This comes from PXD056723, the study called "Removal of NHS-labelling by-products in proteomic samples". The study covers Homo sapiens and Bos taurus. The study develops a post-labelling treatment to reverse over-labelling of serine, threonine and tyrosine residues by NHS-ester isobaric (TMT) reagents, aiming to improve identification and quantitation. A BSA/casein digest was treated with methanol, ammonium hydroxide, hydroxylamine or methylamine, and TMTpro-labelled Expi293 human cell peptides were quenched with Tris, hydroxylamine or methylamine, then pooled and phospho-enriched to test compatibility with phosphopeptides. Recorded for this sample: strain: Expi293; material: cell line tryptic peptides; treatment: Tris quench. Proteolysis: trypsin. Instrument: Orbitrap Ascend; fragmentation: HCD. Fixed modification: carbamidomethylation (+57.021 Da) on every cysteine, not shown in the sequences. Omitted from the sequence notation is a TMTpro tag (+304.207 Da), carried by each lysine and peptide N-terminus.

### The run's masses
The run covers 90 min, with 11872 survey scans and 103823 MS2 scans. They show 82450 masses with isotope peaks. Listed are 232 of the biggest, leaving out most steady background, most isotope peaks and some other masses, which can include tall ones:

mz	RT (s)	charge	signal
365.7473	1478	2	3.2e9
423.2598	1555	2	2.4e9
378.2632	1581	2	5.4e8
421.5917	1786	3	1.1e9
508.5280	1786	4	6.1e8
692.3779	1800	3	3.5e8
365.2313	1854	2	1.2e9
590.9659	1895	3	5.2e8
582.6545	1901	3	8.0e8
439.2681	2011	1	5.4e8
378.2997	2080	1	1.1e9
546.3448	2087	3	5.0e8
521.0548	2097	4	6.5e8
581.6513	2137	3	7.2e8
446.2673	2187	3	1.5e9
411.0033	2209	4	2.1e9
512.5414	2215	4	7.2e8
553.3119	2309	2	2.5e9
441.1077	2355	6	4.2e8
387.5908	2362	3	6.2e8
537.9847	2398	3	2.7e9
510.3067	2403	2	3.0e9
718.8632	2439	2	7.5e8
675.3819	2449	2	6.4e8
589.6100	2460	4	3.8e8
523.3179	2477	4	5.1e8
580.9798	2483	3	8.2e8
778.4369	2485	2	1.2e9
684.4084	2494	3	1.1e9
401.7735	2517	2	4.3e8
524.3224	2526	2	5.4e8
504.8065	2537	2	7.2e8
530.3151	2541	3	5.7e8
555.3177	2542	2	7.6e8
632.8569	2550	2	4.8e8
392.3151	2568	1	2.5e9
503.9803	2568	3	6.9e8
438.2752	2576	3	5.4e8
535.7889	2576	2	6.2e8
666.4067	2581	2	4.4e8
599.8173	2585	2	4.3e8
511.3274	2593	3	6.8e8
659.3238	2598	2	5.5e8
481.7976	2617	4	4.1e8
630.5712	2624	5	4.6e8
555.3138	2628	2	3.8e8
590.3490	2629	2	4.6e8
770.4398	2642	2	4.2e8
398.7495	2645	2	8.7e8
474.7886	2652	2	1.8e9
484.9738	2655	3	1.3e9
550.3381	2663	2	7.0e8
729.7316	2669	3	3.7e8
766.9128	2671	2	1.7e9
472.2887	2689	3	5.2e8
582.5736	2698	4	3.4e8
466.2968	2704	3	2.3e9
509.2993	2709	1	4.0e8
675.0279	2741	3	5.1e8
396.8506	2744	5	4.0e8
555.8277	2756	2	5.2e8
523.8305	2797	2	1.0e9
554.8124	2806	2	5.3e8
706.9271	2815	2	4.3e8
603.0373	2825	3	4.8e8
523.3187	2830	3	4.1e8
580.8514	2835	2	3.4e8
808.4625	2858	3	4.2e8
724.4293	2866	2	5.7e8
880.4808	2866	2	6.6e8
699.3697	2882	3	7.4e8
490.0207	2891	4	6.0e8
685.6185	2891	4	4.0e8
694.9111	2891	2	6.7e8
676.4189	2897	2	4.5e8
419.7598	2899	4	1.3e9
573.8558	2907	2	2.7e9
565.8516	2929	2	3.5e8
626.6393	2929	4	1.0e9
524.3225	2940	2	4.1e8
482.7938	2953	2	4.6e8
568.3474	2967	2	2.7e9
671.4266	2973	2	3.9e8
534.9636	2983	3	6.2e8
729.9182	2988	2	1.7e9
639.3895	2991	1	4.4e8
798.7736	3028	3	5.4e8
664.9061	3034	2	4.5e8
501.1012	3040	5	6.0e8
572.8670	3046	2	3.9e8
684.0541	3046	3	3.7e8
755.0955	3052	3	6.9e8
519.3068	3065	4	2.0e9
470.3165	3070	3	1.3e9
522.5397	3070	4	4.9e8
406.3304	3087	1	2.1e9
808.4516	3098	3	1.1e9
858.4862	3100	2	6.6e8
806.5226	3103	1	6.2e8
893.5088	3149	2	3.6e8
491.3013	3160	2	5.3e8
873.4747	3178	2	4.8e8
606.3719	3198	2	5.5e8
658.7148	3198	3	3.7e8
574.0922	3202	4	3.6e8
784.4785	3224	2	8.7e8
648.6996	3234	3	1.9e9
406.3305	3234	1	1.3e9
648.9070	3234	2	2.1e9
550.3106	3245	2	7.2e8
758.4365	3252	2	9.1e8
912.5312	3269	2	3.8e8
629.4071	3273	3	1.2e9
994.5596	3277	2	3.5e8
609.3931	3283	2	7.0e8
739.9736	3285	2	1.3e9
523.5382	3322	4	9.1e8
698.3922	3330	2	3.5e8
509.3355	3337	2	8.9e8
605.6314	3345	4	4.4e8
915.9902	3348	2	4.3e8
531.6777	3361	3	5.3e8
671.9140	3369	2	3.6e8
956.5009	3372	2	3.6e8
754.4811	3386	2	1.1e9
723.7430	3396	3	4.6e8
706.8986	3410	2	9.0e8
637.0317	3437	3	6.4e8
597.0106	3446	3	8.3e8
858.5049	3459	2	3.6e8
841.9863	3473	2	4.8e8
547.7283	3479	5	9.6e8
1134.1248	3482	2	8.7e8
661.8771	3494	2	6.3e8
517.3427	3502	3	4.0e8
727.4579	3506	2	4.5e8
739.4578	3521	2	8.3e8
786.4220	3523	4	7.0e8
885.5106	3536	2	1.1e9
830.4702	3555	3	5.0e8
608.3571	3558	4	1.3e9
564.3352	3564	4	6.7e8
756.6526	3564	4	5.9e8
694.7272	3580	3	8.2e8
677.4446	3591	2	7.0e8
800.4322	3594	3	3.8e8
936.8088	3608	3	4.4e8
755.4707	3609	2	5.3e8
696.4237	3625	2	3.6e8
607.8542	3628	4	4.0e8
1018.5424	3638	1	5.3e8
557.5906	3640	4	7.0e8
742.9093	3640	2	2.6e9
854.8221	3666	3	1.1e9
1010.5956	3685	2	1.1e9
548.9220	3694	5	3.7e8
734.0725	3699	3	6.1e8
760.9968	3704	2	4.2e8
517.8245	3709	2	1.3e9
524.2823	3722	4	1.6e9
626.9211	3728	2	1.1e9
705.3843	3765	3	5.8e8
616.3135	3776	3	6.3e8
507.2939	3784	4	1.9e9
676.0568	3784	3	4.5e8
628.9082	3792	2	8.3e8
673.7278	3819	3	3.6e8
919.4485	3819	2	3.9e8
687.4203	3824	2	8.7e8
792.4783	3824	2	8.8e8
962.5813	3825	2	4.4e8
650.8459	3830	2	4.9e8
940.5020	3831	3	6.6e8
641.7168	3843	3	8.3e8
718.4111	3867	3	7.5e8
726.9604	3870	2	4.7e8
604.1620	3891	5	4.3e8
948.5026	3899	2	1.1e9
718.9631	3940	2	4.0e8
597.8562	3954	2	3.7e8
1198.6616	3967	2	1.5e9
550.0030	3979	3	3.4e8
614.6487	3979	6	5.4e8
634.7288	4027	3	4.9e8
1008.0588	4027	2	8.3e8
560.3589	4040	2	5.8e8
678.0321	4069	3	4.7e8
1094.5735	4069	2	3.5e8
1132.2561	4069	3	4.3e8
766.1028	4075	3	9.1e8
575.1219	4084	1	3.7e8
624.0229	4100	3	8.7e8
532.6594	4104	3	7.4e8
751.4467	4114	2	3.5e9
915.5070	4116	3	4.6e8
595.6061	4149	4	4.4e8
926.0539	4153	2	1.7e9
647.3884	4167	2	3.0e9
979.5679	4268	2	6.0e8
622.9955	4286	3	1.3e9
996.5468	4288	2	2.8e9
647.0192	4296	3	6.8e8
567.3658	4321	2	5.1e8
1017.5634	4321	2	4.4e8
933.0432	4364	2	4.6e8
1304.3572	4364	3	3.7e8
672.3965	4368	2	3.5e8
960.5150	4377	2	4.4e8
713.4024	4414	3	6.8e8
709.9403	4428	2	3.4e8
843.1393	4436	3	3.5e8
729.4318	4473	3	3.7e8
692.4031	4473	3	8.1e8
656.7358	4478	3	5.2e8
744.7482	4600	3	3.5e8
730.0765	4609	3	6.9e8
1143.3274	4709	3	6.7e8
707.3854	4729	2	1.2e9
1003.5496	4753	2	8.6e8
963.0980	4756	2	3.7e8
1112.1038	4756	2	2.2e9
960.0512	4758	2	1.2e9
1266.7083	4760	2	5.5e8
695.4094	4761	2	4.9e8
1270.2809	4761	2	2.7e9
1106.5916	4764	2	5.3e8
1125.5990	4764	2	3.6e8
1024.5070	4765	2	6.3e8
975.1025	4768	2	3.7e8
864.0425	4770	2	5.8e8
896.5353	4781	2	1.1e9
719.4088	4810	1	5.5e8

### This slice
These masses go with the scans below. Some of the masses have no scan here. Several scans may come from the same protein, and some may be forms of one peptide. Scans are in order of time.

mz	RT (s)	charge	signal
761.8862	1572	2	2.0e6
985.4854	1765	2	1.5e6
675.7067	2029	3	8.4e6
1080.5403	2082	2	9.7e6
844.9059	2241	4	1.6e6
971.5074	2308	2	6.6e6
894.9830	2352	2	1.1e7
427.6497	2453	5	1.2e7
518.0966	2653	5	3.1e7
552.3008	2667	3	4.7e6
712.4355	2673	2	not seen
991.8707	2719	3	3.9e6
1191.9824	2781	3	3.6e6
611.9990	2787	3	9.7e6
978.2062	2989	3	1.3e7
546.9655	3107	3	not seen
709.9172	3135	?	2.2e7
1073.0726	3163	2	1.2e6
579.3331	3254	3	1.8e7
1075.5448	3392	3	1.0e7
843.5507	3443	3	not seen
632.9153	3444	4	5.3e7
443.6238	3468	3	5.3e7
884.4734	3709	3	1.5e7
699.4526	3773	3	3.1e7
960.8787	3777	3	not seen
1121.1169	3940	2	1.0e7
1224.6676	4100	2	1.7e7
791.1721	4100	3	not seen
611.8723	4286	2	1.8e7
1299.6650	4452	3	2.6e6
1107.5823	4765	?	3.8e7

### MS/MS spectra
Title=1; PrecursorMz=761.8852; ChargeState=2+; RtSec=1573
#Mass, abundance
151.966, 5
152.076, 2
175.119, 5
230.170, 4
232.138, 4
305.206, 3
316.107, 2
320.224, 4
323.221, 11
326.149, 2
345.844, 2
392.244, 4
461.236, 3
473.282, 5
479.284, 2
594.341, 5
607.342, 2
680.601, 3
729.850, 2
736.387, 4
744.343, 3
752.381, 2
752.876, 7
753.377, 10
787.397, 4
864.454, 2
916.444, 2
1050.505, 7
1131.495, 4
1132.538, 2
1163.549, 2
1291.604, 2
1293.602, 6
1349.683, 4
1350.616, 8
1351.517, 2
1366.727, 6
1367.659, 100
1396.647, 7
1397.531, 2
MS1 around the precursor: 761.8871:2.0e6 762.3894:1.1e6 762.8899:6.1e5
Proposed sequence: SSQEQGELQGR
Reliability: confident
Source protein: Huntingtin-interacting protein 1-related protein (HIP1R, O75146)
Fragment assignments:
175.119 y1
232.138 y2
392.244 b1
473.282 y4
479.284 b2
607.342 b3
736.387 b4
752.876 parent-H2O++
753.377 parent-NH3++
787.397 y7
864.454 b5
916.444 y8
1050.505 b7

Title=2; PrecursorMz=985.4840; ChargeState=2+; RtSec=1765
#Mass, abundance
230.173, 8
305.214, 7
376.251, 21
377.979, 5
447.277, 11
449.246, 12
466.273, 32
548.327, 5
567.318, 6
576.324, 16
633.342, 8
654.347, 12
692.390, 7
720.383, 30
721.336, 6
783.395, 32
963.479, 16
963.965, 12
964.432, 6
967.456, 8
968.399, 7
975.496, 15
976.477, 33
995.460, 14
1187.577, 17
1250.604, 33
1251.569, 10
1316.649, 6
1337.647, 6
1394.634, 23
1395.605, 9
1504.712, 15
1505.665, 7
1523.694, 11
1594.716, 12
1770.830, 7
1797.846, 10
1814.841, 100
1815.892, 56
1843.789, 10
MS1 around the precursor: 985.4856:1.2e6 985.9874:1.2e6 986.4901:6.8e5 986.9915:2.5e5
Proposed sequence: AAEGSPGTPDESTPPPR
Reliability: confident
Source protein: LRP chaperone MESD (MESD, Q14696)
Fragment assignments:
305.214 tag ion
376.251 b1
447.277 b2
449.246 y4-NH3
466.273 y4
548.327 a3
567.318 y5
576.324 b3
633.342 b4
654.347 y6
720.383 b5
783.395 y7
975.496 b8
976.477 parent-H2O++
995.460 y9
1187.577 b10
1250.604 y12
1316.649 b11
1337.647 y13
1394.634 y14
1504.712 b13
1505.665 y15-H2O
1523.694 y15
1594.716 y16

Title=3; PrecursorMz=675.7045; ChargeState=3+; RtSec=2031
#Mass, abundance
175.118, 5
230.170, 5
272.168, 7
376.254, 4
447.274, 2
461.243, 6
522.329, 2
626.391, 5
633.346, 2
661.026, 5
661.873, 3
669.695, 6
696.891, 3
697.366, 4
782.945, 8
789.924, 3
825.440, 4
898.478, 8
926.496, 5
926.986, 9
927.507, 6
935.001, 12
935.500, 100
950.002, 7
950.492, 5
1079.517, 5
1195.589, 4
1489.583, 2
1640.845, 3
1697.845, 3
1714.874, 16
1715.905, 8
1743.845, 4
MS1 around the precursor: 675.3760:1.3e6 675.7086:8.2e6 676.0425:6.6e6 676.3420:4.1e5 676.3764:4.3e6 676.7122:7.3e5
Proposed sequence: AAGEQEKLEATNR
Reliability: confident
Source protein: Pre-mRNA-splicing factor ATP-dependent RNA helicase DHX16 (DHX16, O60231)
Fragment assignments:
175.118 y1
376.254 b1
461.243 y4
633.346 b4
661.873 b7++
669.695 parent-H2O+++
696.891 y9++
782.945 b9++
789.924 y11++
825.440 y12++

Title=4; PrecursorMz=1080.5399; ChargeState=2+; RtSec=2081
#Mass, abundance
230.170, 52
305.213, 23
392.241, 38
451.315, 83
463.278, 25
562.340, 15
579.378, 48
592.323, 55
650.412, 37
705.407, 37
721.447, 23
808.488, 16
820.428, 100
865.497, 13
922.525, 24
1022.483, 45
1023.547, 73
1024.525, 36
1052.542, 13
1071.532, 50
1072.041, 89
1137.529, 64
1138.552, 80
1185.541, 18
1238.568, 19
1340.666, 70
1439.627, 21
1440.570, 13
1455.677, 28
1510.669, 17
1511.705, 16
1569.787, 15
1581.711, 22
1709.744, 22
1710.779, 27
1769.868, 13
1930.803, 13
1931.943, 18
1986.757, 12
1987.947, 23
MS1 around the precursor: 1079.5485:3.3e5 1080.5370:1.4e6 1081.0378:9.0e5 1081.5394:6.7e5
Proposed sequence: SAEIDSDDTGGSAAQK
Reliability: confident
Source protein: Kinesin-1 heavy chain (KIF5B, P33176)
Fragment assignments:
305.213 tag ion
392.241 b1
451.315 y1
463.278 b2
562.340 y2-NH3
579.378 y2
592.323 b3
650.412 y3
705.407 b4
721.447 y4
808.488 y5
820.428 b5
865.497 y6
922.525 y7
1022.483 b7
1071.532 parent-H2O++
1072.041 parent-NH3++
1137.529 b8
1238.568 b9
1340.666 y11
1439.627 b12
1455.677 y12
1510.669 b13
1581.711 b14
1709.744 b15

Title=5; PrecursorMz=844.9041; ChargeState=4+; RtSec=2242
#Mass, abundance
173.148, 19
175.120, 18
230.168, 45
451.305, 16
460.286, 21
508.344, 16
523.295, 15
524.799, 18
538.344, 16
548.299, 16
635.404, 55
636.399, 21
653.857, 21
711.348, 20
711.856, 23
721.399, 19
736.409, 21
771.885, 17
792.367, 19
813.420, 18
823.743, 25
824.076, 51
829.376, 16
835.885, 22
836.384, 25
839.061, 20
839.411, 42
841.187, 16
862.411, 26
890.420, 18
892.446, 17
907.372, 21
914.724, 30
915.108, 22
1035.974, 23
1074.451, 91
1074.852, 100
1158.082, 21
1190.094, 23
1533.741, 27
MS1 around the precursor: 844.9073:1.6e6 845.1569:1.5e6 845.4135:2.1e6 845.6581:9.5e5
Proposed sequence: GADEDDEKEWGDDEEEQPSKR
Reliability: fairly confident
Source protein: Spliceosome associated factor 3, U4/U6 recycling protein (SART3, Q15020)
Fragment assignments:
175.120 y1
460.286 y5++
524.799 y6++
548.299 b3
653.857 y8++
792.367 b5
824.076 y15+++
862.411 y16+++
890.420 y12++
892.446 b10++
1035.974 b13++

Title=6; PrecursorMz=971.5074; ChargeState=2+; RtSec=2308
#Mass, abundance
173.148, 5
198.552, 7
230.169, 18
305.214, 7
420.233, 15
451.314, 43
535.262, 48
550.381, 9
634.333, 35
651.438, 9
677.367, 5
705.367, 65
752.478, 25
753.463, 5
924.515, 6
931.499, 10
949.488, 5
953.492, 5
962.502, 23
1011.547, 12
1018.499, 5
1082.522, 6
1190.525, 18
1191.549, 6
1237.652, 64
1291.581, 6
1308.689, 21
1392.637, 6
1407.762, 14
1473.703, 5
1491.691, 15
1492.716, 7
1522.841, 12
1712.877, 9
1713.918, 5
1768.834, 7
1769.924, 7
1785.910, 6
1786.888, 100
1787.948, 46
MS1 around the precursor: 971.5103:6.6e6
Proposed sequence: DDVAPESGDTTVK
Reliability: confident
Source protein: Ribosomal L1 domain-containing protein 1 (RSL1D1, O76021)
Fragment assignments:
305.214 tag ion
420.233 b1
451.314 y1
535.262 b2
550.381 y2
634.333 b3
651.438 y3
705.367 b4
752.478 y4
924.515 y6
962.502 parent-H2O++
1011.547 y7
1018.499 b7
1190.525 b9
1237.652 y9
1291.581 b10
1308.689 y10
1392.637 b11
1407.762 y11
1473.703 b12-H2O
1491.691 b12

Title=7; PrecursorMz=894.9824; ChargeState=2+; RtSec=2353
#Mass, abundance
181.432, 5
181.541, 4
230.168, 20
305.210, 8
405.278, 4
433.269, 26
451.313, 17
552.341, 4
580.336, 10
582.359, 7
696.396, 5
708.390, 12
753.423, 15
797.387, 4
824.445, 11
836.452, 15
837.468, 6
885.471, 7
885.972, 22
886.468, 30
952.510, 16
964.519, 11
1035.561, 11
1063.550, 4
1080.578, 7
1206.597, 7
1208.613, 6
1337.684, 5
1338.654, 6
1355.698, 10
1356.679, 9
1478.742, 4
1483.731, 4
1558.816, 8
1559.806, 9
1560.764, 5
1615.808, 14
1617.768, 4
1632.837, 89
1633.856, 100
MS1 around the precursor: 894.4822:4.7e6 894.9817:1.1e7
Proposed sequence: QFQQGAAGNMK as its M+1 isotope
Reliability: fairly confident
Runners-up: EYRAAGEQEK (doubtful)
Another sequence also explains some of the peaks.
Fragment assignments under the best match:
305.210 tag ion
405.278 a1
433.269 b1
451.313 y1
552.341 a2
580.336 b2
582.359 y2
696.396 y3
708.390 b3
753.423 y4
824.445 y5
836.452 b4
885.471 parent-H2O++
885.972 parent-NH3++
886.468 parent-NH3++ iso1
952.510 y7
964.519 b6
1035.561 b7
1063.550 y8-NH3
1080.578 y8
1206.597 b9
1208.613 y9
1337.684 b10
1338.654 y10-NH3
1355.698 y10

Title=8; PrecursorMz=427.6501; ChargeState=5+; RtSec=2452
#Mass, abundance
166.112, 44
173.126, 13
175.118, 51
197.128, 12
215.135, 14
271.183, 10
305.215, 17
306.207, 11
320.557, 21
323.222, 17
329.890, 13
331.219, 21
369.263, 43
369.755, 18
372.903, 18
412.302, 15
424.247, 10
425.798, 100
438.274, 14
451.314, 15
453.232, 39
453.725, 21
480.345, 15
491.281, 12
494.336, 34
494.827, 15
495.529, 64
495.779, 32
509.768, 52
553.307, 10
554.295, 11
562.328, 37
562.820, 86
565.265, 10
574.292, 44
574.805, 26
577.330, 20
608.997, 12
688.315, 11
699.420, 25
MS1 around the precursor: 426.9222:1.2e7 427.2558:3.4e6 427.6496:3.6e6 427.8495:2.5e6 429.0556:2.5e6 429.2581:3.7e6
Proposed sequence: KLHELTVMQDRR
Reliability: confident
Source protein: Kinesin-1 heavy chain (KIF5B, P33176)
Fragment assignments:
166.112 y2++
175.118 y1
305.215 tag ion
329.890 b3+++
331.219 y2
369.263 b1++
372.903 b4+++
424.247 parent-NH3^5
425.798 b2++
453.232 y7++
494.336 b3++
509.768 y8++
574.292 y9++
688.315 y5-NH3

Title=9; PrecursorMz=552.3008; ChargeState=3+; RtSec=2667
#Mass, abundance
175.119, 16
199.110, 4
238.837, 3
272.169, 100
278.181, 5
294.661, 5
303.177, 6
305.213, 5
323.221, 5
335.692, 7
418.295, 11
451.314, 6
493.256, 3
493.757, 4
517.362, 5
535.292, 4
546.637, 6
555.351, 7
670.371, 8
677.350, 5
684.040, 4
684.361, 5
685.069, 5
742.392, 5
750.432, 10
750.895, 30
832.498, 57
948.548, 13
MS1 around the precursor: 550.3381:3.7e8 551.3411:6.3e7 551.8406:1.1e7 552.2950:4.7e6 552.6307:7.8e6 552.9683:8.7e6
Proposed sequence: LHDPEGM[+15.9949]GIIPR
Reliability: fairly confident
Source protein: Kinesin-1 heavy chain (KIF5B, P33176)
Fragment assignments:
175.119 y1
272.169 y2
278.181 b2++
305.213 tag ion
335.692 b3++
418.295 b1
493.256 y9++
493.757 y9++ iso1
555.351 b2
670.371 b3
742.392 y7-NH3

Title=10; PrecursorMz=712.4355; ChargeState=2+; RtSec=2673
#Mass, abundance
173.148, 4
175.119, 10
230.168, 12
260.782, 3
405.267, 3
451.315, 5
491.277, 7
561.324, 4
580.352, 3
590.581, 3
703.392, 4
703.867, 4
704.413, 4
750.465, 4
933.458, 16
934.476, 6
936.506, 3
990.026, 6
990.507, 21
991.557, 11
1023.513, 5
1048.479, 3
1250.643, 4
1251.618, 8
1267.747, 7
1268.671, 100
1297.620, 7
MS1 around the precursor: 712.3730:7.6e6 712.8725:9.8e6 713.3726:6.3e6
Proposed sequence: QQLGIEK
Reliability: doubtful
Runners-up: QQLGLEK (doubtful)
I/L variants: identical fragment masses.
Source protein: Large ribosomal subunit protein mL44 (MRPL44, Q9H9J2) (or a close relative), if the peptide is right
Fragment assignments under the best match:
451.315 y1
561.324 b2
580.352 y2
750.465 y4

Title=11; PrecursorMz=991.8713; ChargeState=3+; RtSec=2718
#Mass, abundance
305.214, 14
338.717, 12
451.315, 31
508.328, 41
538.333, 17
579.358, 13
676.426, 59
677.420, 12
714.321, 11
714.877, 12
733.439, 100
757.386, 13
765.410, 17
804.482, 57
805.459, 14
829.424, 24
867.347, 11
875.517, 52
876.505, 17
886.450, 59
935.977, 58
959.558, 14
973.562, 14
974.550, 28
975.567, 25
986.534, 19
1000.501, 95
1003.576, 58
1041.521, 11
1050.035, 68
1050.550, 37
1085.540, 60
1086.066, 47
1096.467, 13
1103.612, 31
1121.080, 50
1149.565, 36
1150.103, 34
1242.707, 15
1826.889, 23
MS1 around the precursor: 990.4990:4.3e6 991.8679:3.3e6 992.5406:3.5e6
Proposed sequence: RVENSIPAAGETQNVEVAAGPAGK
Reliability: fairly confident
Source protein: Spliceosome associated factor 3, U4/U6 recycling protein (SART3, Q15020)
Fragment assignments:
305.214 tag ion
338.717 y4++
451.315 y1
508.328 y2
676.426 y4
714.877 b11++
733.439 y5
765.410 b12++
804.482 y6
829.424 y14-NH3++
875.517 y7
886.450 b14++
935.977 b15++
986.534 b6-NH3
1000.501 b16++
1003.576 b6
1041.521 b17-NH3++
1050.035 b17++
1086.066 y20++
1103.612 y9
1121.080 b19++
1242.707 b9

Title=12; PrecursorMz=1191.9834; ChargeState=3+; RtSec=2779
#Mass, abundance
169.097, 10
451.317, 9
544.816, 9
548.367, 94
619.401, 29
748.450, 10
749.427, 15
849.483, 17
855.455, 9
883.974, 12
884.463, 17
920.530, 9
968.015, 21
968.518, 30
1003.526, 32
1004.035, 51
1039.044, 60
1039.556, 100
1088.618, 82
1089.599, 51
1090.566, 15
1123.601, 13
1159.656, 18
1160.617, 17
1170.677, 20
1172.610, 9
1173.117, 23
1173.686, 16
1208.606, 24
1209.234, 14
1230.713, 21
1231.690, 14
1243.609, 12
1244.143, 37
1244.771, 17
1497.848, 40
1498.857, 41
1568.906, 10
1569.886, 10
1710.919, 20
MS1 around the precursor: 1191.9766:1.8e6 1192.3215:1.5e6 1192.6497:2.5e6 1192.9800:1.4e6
Proposed sequence: ALQRPSAAAPQAENGPAAAPAVAAPAATEAPK
Reliability: fairly confident
Source protein: Spliceosome associated factor 3, U4/U6 recycling protein (SART3, Q15020)
Fragment assignments:
169.097 internal AP
451.317 y1
544.816 y8++
548.367 y2
619.401 y3
748.450 y4
749.427 y13++
849.483 y5
855.455 b14++
883.974 b15++
920.530 y6
968.015 b17++
968.518 b17++ iso1
1003.526 b18++
1004.035 b18++ iso1
1039.044 b19++
1088.618 y8
1159.656 y9
1170.677 b9
1172.610 b22++
1173.117 b22++ iso1
1230.713 y10
1497.848 y13
1498.857 y13 iso1
1568.906 y14

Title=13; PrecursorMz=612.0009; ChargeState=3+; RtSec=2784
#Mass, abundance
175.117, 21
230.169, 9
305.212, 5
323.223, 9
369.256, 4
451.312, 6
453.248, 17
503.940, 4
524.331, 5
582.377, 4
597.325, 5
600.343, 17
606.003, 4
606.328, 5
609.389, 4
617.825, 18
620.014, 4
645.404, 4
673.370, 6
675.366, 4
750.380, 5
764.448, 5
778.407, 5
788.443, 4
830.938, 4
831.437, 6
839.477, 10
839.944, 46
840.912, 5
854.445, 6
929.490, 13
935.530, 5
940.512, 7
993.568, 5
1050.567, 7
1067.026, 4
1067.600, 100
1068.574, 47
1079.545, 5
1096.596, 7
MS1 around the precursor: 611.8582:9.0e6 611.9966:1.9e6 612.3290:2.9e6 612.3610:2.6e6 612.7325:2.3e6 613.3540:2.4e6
Proposed sequence: LRDTDTLDLSGPAR
Reliability: tentative
Source protein: Pre-mRNA-splicing factor ATP-dependent RNA helicase DHX16 (DHX16, O60231), if the peptide is right
Fragment assignments:
175.117 y1
305.212 tag ion
453.248 b5++
600.343 y6
606.328 parent-NH3+++
617.825 b8++
929.490 y9

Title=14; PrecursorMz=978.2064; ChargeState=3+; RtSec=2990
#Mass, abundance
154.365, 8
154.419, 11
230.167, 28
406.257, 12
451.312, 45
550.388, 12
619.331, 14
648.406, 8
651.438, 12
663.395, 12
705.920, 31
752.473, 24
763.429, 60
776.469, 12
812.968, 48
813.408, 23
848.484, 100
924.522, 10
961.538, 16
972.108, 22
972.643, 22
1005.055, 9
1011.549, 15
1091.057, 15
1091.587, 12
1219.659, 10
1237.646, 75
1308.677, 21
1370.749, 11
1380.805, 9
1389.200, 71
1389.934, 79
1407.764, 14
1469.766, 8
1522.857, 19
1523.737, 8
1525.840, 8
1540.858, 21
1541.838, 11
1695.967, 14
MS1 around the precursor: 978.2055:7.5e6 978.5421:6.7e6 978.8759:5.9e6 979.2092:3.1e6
Relative to scan 6, this peptide measures about 990.60 Da heavier. The peaks in common include that scan's y2, y3, y4, y6, y7, y9, y10 and y11. Moved by the same mass: scan 6's b2 to 1525.840 (b9 here), b4 to 1695.967 (b11 here).
Proposed sequence: TASVLSKDDVAPESGDTTVK
Reliability: confident
Source protein: Ribosomal L1 domain-containing protein 1 (RSL1D1, O76021)
Fragment assignments:
406.257 b1
451.312 y1
550.388 y2
619.331 y9++
648.406 b7++
651.438 y3
663.395 b4
705.920 b8++
752.473 y4
763.429 b9++
776.469 b5
812.968 b10++
848.484 b11++
924.522 y6
961.538 b13++
1005.055 b14++
1011.549 y7
1091.057 b16++
1219.659 y9-H2O
1237.646 y9
1308.677 y10
1407.764 y11
1525.840 b9
1695.967 b11

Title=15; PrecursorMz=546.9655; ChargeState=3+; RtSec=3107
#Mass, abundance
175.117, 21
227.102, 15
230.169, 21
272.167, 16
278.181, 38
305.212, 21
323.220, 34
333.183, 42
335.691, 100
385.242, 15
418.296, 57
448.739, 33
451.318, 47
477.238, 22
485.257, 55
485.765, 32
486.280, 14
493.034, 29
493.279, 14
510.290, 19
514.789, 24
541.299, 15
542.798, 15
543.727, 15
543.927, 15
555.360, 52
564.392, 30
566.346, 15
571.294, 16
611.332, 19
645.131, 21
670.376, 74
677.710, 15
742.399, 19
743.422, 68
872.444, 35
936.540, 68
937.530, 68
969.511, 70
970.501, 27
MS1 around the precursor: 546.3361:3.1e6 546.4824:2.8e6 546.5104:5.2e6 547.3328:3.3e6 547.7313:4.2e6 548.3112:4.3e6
Compared with scan 9, the neutral mass is about 16.01 Da lighter. Shared peaks include scan 9's b1, b2, b2++, b3, b3++, y1 and y2. Moved by the same mass, divided by the ion's charge: scan 9's y9++ to 485.257.
Proposed sequence: LHDPEGMGIIPR
Reliability: confident
Source protein: Kinesin-1 heavy chain (KIF5B, P33176)
Fragment assignments:
175.117 y1
227.102 internal PE
272.167 y2
278.181 b2++
305.212 tag ion
335.691 b3++
418.296 b1
448.739 b5++
485.257 y9++
541.299 parent-NH3+++
555.360 b2
670.376 b3
743.422 y7
872.444 y8
969.511 y9

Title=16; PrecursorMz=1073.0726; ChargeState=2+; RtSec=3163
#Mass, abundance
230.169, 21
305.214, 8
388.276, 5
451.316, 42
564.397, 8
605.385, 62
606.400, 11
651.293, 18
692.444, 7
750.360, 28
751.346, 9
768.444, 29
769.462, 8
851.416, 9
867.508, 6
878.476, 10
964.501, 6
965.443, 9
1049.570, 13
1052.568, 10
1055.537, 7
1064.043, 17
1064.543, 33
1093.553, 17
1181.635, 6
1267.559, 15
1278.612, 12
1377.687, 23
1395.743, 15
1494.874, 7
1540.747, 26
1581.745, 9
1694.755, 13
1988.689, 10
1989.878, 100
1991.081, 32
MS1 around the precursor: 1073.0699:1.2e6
Proposed sequence: CADVTLEGQVYPGK
Reliability: confident
Source protein: LRP chaperone MESD (MESD, Q14696)
Fragment assignments:
305.214 tag ion
451.316 y1
605.385 y3
651.293 b3
750.360 b4
768.444 y4
851.416 b5
867.508 y5
964.501 b6
1064.543 parent-NH3++
1093.553 b7
1181.635 y8
1278.612 b9
1377.687 b10
1540.747 b11

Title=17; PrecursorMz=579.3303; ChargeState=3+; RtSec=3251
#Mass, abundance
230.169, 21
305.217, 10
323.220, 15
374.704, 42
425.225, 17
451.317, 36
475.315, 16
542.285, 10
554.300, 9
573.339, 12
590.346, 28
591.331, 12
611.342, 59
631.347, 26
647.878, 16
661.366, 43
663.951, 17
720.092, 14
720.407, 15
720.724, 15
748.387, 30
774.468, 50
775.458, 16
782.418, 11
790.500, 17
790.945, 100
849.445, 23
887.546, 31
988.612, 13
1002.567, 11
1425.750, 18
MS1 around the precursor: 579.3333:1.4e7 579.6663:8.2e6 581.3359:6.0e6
Proposed sequence: AVDALLTHCK
Reliability: confident
Source protein: Ribosomal L1 domain-containing protein 1 (RSL1D1, O76021)
Fragment assignments:
374.704 y3++
425.225 y4++
451.317 y1
475.315 b2
573.339 parent-H2O+++
590.346 b3
611.342 y2
631.347 y8++
661.366 b4
774.468 b5
849.445 y4
887.546 b6
988.612 b7

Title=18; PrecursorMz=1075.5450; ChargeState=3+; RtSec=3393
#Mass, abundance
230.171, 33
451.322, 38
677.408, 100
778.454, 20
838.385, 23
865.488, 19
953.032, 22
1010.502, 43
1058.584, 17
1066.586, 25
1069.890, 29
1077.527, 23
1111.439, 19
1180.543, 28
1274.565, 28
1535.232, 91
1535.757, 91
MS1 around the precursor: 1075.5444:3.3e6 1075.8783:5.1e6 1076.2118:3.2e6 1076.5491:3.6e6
Proposed sequence: SDSEDICLFTKDEPNSTPEK
Reliability: fairly confident
Source protein: Ribosomal L1 domain-containing protein 1 (RSL1D1, O76021)
Fragment assignments:
451.322 y1
677.408 y3
778.454 y4
865.488 y5
1010.502 b12++
1058.584 y7-H2O

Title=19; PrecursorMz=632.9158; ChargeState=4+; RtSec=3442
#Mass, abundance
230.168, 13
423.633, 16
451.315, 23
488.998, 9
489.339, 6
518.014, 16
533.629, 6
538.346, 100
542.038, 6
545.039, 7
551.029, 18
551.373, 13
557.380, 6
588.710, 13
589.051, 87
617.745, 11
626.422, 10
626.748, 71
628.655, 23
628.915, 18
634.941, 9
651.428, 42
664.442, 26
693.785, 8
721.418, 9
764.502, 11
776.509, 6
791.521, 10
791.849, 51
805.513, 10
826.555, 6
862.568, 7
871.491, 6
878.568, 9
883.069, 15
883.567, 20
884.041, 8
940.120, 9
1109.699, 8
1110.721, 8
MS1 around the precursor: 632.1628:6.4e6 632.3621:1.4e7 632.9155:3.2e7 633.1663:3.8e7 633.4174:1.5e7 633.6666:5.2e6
Proposed sequence: KKVPVSVNLLSK
Reliability: confident
Source protein: Ribosomal L1 domain-containing protein 1 (RSL1D1, O76021)
Fragment assignments:
423.633 b3+++
451.315 y1
488.998 b5+++
518.014 b6+++
538.346 y2
551.029 b7+++
589.051 b8+++
626.422 b3-NH3++
626.748 b9+++
628.655 parent-NH3++++
634.941 b3++
651.428 y3
664.442 b10+++
764.502 y4
776.509 b6++
878.568 y5
883.069 b8++
883.567 b8++ iso1

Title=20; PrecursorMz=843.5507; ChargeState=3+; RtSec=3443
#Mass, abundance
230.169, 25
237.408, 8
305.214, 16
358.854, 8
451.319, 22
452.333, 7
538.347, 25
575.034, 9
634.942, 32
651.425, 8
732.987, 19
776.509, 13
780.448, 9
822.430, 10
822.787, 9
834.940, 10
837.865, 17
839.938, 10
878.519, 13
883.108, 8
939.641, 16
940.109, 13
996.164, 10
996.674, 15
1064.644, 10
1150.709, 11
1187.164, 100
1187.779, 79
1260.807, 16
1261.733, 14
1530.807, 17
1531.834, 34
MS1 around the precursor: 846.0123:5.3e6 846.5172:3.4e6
The same neutral mass as scan 19, at another charge and at about the same time. The peaks in common include that scan's b3++, b6++, y1, y2 and y3.
Proposed sequence: KKVPVSVNLLSK
Reliability: confident
Source protein: Ribosomal L1 domain-containing protein 1 (RSL1D1, O76021)
Fragment assignments:
305.214 tag ion
451.319 y1
538.347 y2
634.942 b3++
651.425 y3
732.987 b5++
776.509 b6++
837.865 parent-NH3+++
996.164 b10++
996.674 b10++ iso1
1064.644 y7
1260.807 y9

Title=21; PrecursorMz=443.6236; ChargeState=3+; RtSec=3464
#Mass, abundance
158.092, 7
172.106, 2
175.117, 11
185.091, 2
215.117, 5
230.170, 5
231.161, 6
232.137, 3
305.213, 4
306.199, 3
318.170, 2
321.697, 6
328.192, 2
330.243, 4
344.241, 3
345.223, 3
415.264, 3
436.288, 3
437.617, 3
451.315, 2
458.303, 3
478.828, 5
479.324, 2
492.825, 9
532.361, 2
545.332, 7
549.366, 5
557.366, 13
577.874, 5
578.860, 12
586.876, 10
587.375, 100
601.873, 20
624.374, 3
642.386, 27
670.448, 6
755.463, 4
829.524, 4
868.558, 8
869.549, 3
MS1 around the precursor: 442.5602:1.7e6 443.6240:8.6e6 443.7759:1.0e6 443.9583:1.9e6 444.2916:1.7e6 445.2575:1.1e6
Proposed sequence: RLLPSLIGR
Reliability: confident
Source protein: Ribosomal L1 domain-containing protein 1 (RSL1D1, O76021)
Fragment assignments:
158.092 y1-NH3
175.117 y1
185.091 internal PS
215.117 y2-NH3
231.161 b1++
232.137 y2
305.213 tag ion
321.697 y6++
328.192 y3-NH3
344.241 b3++
345.223 y3
436.288 b5++
437.617 parent-H2O+++
458.303 y4
492.825 b6++
545.332 y5
549.366 b7++
557.366 b2-NH3
577.874 b8++
624.374 y6-H2O
642.386 y6
670.448 b3-NH3
755.463 y7
868.558 y8

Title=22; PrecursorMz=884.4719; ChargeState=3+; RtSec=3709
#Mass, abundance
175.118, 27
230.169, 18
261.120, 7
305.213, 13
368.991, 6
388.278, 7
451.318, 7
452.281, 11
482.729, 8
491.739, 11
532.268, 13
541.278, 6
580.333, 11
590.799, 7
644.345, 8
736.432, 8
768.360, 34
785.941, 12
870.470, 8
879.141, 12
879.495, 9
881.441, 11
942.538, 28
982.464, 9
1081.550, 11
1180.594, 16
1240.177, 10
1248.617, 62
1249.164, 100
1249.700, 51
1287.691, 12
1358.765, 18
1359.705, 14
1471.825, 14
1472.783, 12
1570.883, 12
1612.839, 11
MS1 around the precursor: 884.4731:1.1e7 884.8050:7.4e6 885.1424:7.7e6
Proposed sequence: FQGEDTVVIASKPYAFDR
Reliability: confident
Source protein: Kinesin-1 heavy chain (KIF5B, P33176)
Fragment assignments:
175.118 y1
305.213 tag ion
452.281 b1
580.333 b2
644.345 y8++
768.360 y6
785.941 y11++
881.441 b5
942.538 b12++
982.464 b6
1081.550 b7
1180.594 b8
1287.691 y8
1358.765 y9
1471.825 y10
1570.883 y11

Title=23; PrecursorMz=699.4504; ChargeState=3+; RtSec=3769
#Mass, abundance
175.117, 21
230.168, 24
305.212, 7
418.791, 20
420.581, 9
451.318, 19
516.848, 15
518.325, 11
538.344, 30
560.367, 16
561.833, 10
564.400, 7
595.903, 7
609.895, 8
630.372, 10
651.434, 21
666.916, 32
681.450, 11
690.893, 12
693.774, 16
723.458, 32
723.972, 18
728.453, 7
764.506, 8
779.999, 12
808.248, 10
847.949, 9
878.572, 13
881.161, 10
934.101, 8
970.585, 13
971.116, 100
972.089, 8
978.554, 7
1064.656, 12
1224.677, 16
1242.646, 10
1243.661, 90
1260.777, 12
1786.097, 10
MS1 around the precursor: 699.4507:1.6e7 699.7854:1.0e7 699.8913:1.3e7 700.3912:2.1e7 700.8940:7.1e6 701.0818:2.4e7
Relative to scan 20, the neutral mass is about 432.30 Da lighter. Shared peaks include scan 20's y1, y2, y3 and y7. Moved by the same mass, divided by the ion's charge: that scan's b3++ to 418.791 (b2++ here), b5++ to 516.848 (b4++ here), b6++ to 560.367 (b5++ here), b10++ to 779.999 (b9++ here).
Proposed sequence: KVPVSVNLLSK
Reliability: confident
Source protein: Ribosomal L1 domain-containing protein 1 (RSL1D1, O76021)
Fragment assignments:
305.212 tag ion
418.791 b2++
451.318 y1
516.848 b4++
538.344 y2
560.367 b5++
609.895 b6++
651.434 y3
666.916 b7++
693.774 parent-NH3+++
723.458 b8++
764.506 y4
779.999 b9++
878.572 y5
1064.656 y7
1260.777 y9

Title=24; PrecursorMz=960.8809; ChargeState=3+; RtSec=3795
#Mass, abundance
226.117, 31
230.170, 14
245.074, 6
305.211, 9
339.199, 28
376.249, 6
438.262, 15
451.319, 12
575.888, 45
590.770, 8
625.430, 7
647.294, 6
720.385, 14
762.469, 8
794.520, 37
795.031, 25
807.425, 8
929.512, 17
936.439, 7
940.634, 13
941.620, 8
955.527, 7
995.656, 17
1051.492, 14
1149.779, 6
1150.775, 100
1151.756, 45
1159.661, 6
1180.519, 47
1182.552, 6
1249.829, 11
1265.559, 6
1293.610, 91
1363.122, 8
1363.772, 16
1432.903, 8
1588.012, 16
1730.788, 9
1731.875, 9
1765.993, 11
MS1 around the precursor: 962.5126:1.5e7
Proposed sequence: ATNESEDEIPQLVPIGKK
Reliability: confident
Source protein: Ribosomal L1 domain-containing protein 1 (RSL1D1, O76021)
Fragment assignments:
226.117 internal PQ
245.074 internal ED
305.211 tag ion
339.199 internal IPQ
376.249 b1
451.319 y1
575.888 y5++
625.430 y6++
720.385 b4
794.520 y9++
807.425 b5
940.634 y3
1051.492 b7
1150.775 y5
1180.519 b8
1249.829 y6
1293.610 b9

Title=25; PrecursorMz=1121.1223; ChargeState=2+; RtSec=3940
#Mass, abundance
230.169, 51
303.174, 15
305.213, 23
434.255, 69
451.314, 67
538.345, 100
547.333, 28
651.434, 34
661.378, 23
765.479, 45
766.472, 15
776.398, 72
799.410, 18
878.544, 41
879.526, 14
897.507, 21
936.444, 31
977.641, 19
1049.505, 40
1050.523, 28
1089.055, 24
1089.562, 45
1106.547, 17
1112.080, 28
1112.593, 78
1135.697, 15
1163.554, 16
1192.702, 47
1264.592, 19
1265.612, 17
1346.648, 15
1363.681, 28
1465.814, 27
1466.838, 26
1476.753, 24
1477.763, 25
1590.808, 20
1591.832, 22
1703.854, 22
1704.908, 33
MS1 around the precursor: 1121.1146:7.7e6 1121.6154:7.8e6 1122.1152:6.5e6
Proposed sequence: EINDCIGGTVLNISK
Reliability: fairly confident
Source protein: Ribosomal L1 domain-containing protein 1 (RSL1D1, O76021)
Fragment assignments:
305.213 tag ion
434.255 b1
451.314 y1
538.345 y2
547.333 b2
651.434 y3
661.378 b3
765.479 y4
776.398 b4
878.544 y5
936.444 b5
977.641 y6
1049.505 b6
1106.547 b7
1112.593 parent-NH3++
1135.697 y8
1163.554 b8
1192.702 y9
1264.592 b9
1346.648 b10-NH3
1363.681 b10
1465.814 y11
1476.753 b11
1477.763 b11 iso1
1590.808 b12
1703.854 b13

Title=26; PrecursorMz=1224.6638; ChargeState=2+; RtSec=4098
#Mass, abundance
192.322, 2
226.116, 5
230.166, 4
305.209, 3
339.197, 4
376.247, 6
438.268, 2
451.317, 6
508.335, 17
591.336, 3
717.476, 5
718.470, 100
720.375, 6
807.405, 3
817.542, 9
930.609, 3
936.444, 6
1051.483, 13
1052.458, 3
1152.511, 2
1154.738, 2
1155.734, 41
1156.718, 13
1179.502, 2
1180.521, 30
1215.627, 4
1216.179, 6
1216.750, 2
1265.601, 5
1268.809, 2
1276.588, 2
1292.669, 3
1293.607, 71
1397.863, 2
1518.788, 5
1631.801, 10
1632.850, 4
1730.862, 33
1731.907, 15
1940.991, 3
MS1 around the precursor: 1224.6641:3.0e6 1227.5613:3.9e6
Compared with scan 24, the neutral mass is about 432.31 Da lighter. Recurring here: that scan's b1, b4, b7, b8, b9 and y1. Shifted by that mass: scan 24's y3 to 508.335 (y2 here), y5 to 718.470 (y4 here).
Proposed sequence: ATNESEDEIPQLVPIGK
Reliability: confident
Source protein: Ribosomal L1 domain-containing protein 1 (RSL1D1, O76021)
Fragment assignments:
226.116 internal PQ
376.247 b1
438.268 internal PQLV
451.317 y1
508.335 y2
591.336 b3
718.470 y4
720.375 b4
807.405 b5
817.542 y5
930.609 y6
936.444 b6
1051.483 b7
1155.734 y8
1180.521 b8
1216.179 parent-NH3++
1265.601 a9
1268.809 y9
1276.588 b9-NH3
1293.607 b9
1397.863 y10
1631.801 b12
1730.862 b13
1940.991 b15

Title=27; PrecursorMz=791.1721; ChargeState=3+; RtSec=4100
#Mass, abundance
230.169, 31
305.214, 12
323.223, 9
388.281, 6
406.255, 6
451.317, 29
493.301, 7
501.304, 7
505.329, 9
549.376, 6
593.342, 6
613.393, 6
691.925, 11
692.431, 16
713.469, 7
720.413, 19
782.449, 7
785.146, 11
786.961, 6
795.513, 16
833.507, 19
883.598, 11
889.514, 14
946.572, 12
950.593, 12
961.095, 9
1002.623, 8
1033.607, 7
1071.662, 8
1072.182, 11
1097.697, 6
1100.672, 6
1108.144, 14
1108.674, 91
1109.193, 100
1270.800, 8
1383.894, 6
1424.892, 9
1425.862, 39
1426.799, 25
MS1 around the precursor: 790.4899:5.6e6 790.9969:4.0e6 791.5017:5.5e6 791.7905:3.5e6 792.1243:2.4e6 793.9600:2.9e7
Proposed sequence: TVSQIISLQTLKK
Reliability: confident
Source protein: Ribosomal L1 domain-containing protein 1 (RSL1D1, O76021)
Fragment assignments:
305.214 tag ion
406.255 b1
451.317 y1
505.329 b2
549.376 y4++
613.393 y5++
713.469 y7++
720.413 b4
833.507 b5
883.598 y2
946.572 b6
961.095 b12++
1033.607 b7

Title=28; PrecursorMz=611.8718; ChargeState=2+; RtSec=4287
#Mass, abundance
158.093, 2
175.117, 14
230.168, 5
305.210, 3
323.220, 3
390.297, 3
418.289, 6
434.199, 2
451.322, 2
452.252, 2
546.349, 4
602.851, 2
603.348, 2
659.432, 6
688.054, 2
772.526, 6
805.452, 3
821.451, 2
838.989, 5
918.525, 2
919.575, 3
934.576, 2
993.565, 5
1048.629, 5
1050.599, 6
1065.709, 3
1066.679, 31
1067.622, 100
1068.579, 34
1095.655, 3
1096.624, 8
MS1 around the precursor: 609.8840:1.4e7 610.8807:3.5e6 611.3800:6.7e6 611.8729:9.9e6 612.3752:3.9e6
Proposed sequence: IQLIFER
Reliability: leaning
Source protein: Spliceosome associated factor 3, U4/U6 recycling protein (SART3, Q15020), if the peptide is right
Fragment assignments:
158.093 y1-NH3
175.117 y1
305.210 tag ion
390.297 a1
418.289 b1
434.199 y3-NH3
546.349 b2
603.348 parent-NH3++
659.432 b3
772.526 b4
805.452 y6
919.575 b5
1048.629 b6

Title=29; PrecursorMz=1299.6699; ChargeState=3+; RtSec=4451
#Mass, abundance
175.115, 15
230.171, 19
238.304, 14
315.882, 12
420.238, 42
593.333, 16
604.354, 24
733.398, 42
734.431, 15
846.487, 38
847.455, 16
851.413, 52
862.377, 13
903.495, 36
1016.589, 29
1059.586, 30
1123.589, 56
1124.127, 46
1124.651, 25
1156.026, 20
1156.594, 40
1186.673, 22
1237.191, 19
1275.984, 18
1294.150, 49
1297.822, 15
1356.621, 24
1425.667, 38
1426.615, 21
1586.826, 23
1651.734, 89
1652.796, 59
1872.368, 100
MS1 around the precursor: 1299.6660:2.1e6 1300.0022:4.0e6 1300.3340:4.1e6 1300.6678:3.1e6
Proposed sequence: DLAEIGIAVGNNDVKQPEGTGMIDEEFTVAR
Reliability: fairly confident
Source protein: Kinesin-1 heavy chain (KIF5B, P33176)
Fragment assignments:
175.115 y1
420.238 b1
593.333 y5
604.354 b3
733.398 b4
846.487 b5
851.413 y7
903.495 b6
1016.589 b7
1059.586 b15++
1186.673 b9
1425.667 y13
1586.826 b13
1651.734 y15
1652.796 b26++

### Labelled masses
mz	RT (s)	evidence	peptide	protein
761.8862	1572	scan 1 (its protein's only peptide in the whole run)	SSQEQGELQGR	HIP1R (rests on one peptide)
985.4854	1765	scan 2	AAEGSPGTPDESTPPPR	MESD
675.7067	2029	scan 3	AAGEQEKLEATNR	DHX16
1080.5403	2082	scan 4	SAEIDSDDTGGSAAQK	KIF5B
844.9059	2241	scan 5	GADEDDEKEWGDDEEEQPSKR	SART3
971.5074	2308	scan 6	DDVAPESGDTTVK	RSL1D1
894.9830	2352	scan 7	QFQQGAAGNMK as its M+1 isotope	-
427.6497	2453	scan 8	KLHELTVMQDRR	KIF5B
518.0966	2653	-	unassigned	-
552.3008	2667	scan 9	LHDPEGM[+15.9949]GIIPR	KIF5B
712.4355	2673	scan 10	QQLGIEK (only a guess)	MRPL44 (or a close relative), if the peptide is right
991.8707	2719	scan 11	RVENSIPAAGETQNVEVAAGPAGK	SART3
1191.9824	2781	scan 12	ALQRPSAAAPQAENGPAAAPAVAAPAATEAPK	SART3
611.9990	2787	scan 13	LRDTDTLDLSGPAR (uncertain)	DHX16, if the peptide is right
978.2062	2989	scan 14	TASVLSKDDVAPESGDTTVK	RSL1D1
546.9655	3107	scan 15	LHDPEGMGIIPR	KIF5B
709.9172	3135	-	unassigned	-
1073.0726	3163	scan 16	CADVTLEGQVYPGK	MESD
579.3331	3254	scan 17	AVDALLTHCK	RSL1D1
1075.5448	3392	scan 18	SDSEDICLFTKDEPNSTPEK	RSL1D1
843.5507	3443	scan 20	KKVPVSVNLLSK	RSL1D1
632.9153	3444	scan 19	KKVPVSVNLLSK	RSL1D1
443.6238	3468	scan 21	RLLPSLIGR	RSL1D1
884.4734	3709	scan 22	FQGEDTVVIASKPYAFDR	KIF5B
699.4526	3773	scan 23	KVPVSVNLLSK	RSL1D1
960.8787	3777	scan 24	ATNESEDEIPQLVPIGKK	RSL1D1
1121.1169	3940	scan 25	EINDCIGGTVLNISK	RSL1D1
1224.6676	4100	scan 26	ATNESEDEIPQLVPIGK	RSL1D1
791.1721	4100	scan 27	TVSQIISLQTLKK	RSL1D1
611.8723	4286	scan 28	IQLIFER (uncertain)	SART3, if the peptide is right
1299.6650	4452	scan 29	DLAEIGIAVGNNDVKQPEGTGMIDEEFTVAR	KIF5B
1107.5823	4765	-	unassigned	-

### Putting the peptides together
- Scans 2 and 16: 2 peptides of LRP chaperone MESD (MESD, Q14696). These scans cover residues 33-49 and 180-193 of its 234 residues.
- Scans 4, 8, 9, 15, 22 and 29: 5 peptides of Kinesin-1 heavy chain (KIF5B, P33176). These scans cover residues 33-50, 99-110, 561-591, 764-775 and 814-829 of its 963 residues.
- Scans 5, 11 and 12: 3 peptides of Spliceosome associated factor 3, U4/U6 recycling protein (SART3, Q15020). These scans cover residues 624-644, 646-669 and 919-950 of its 963 residues. Scan 28 may belong here too.
- Scans 6, 14, 17, 18, 19, 20, 21, 23, 24, 25, 26 and 27: 11 peptides of Ribosomal L1 domain-containing protein 1 (RSL1D1, O76021). These scans cover residues 39-48, 90-109, 125-137, 163-171, 177-188, 193-207, 312-331 and 357-374 of its 490 residues.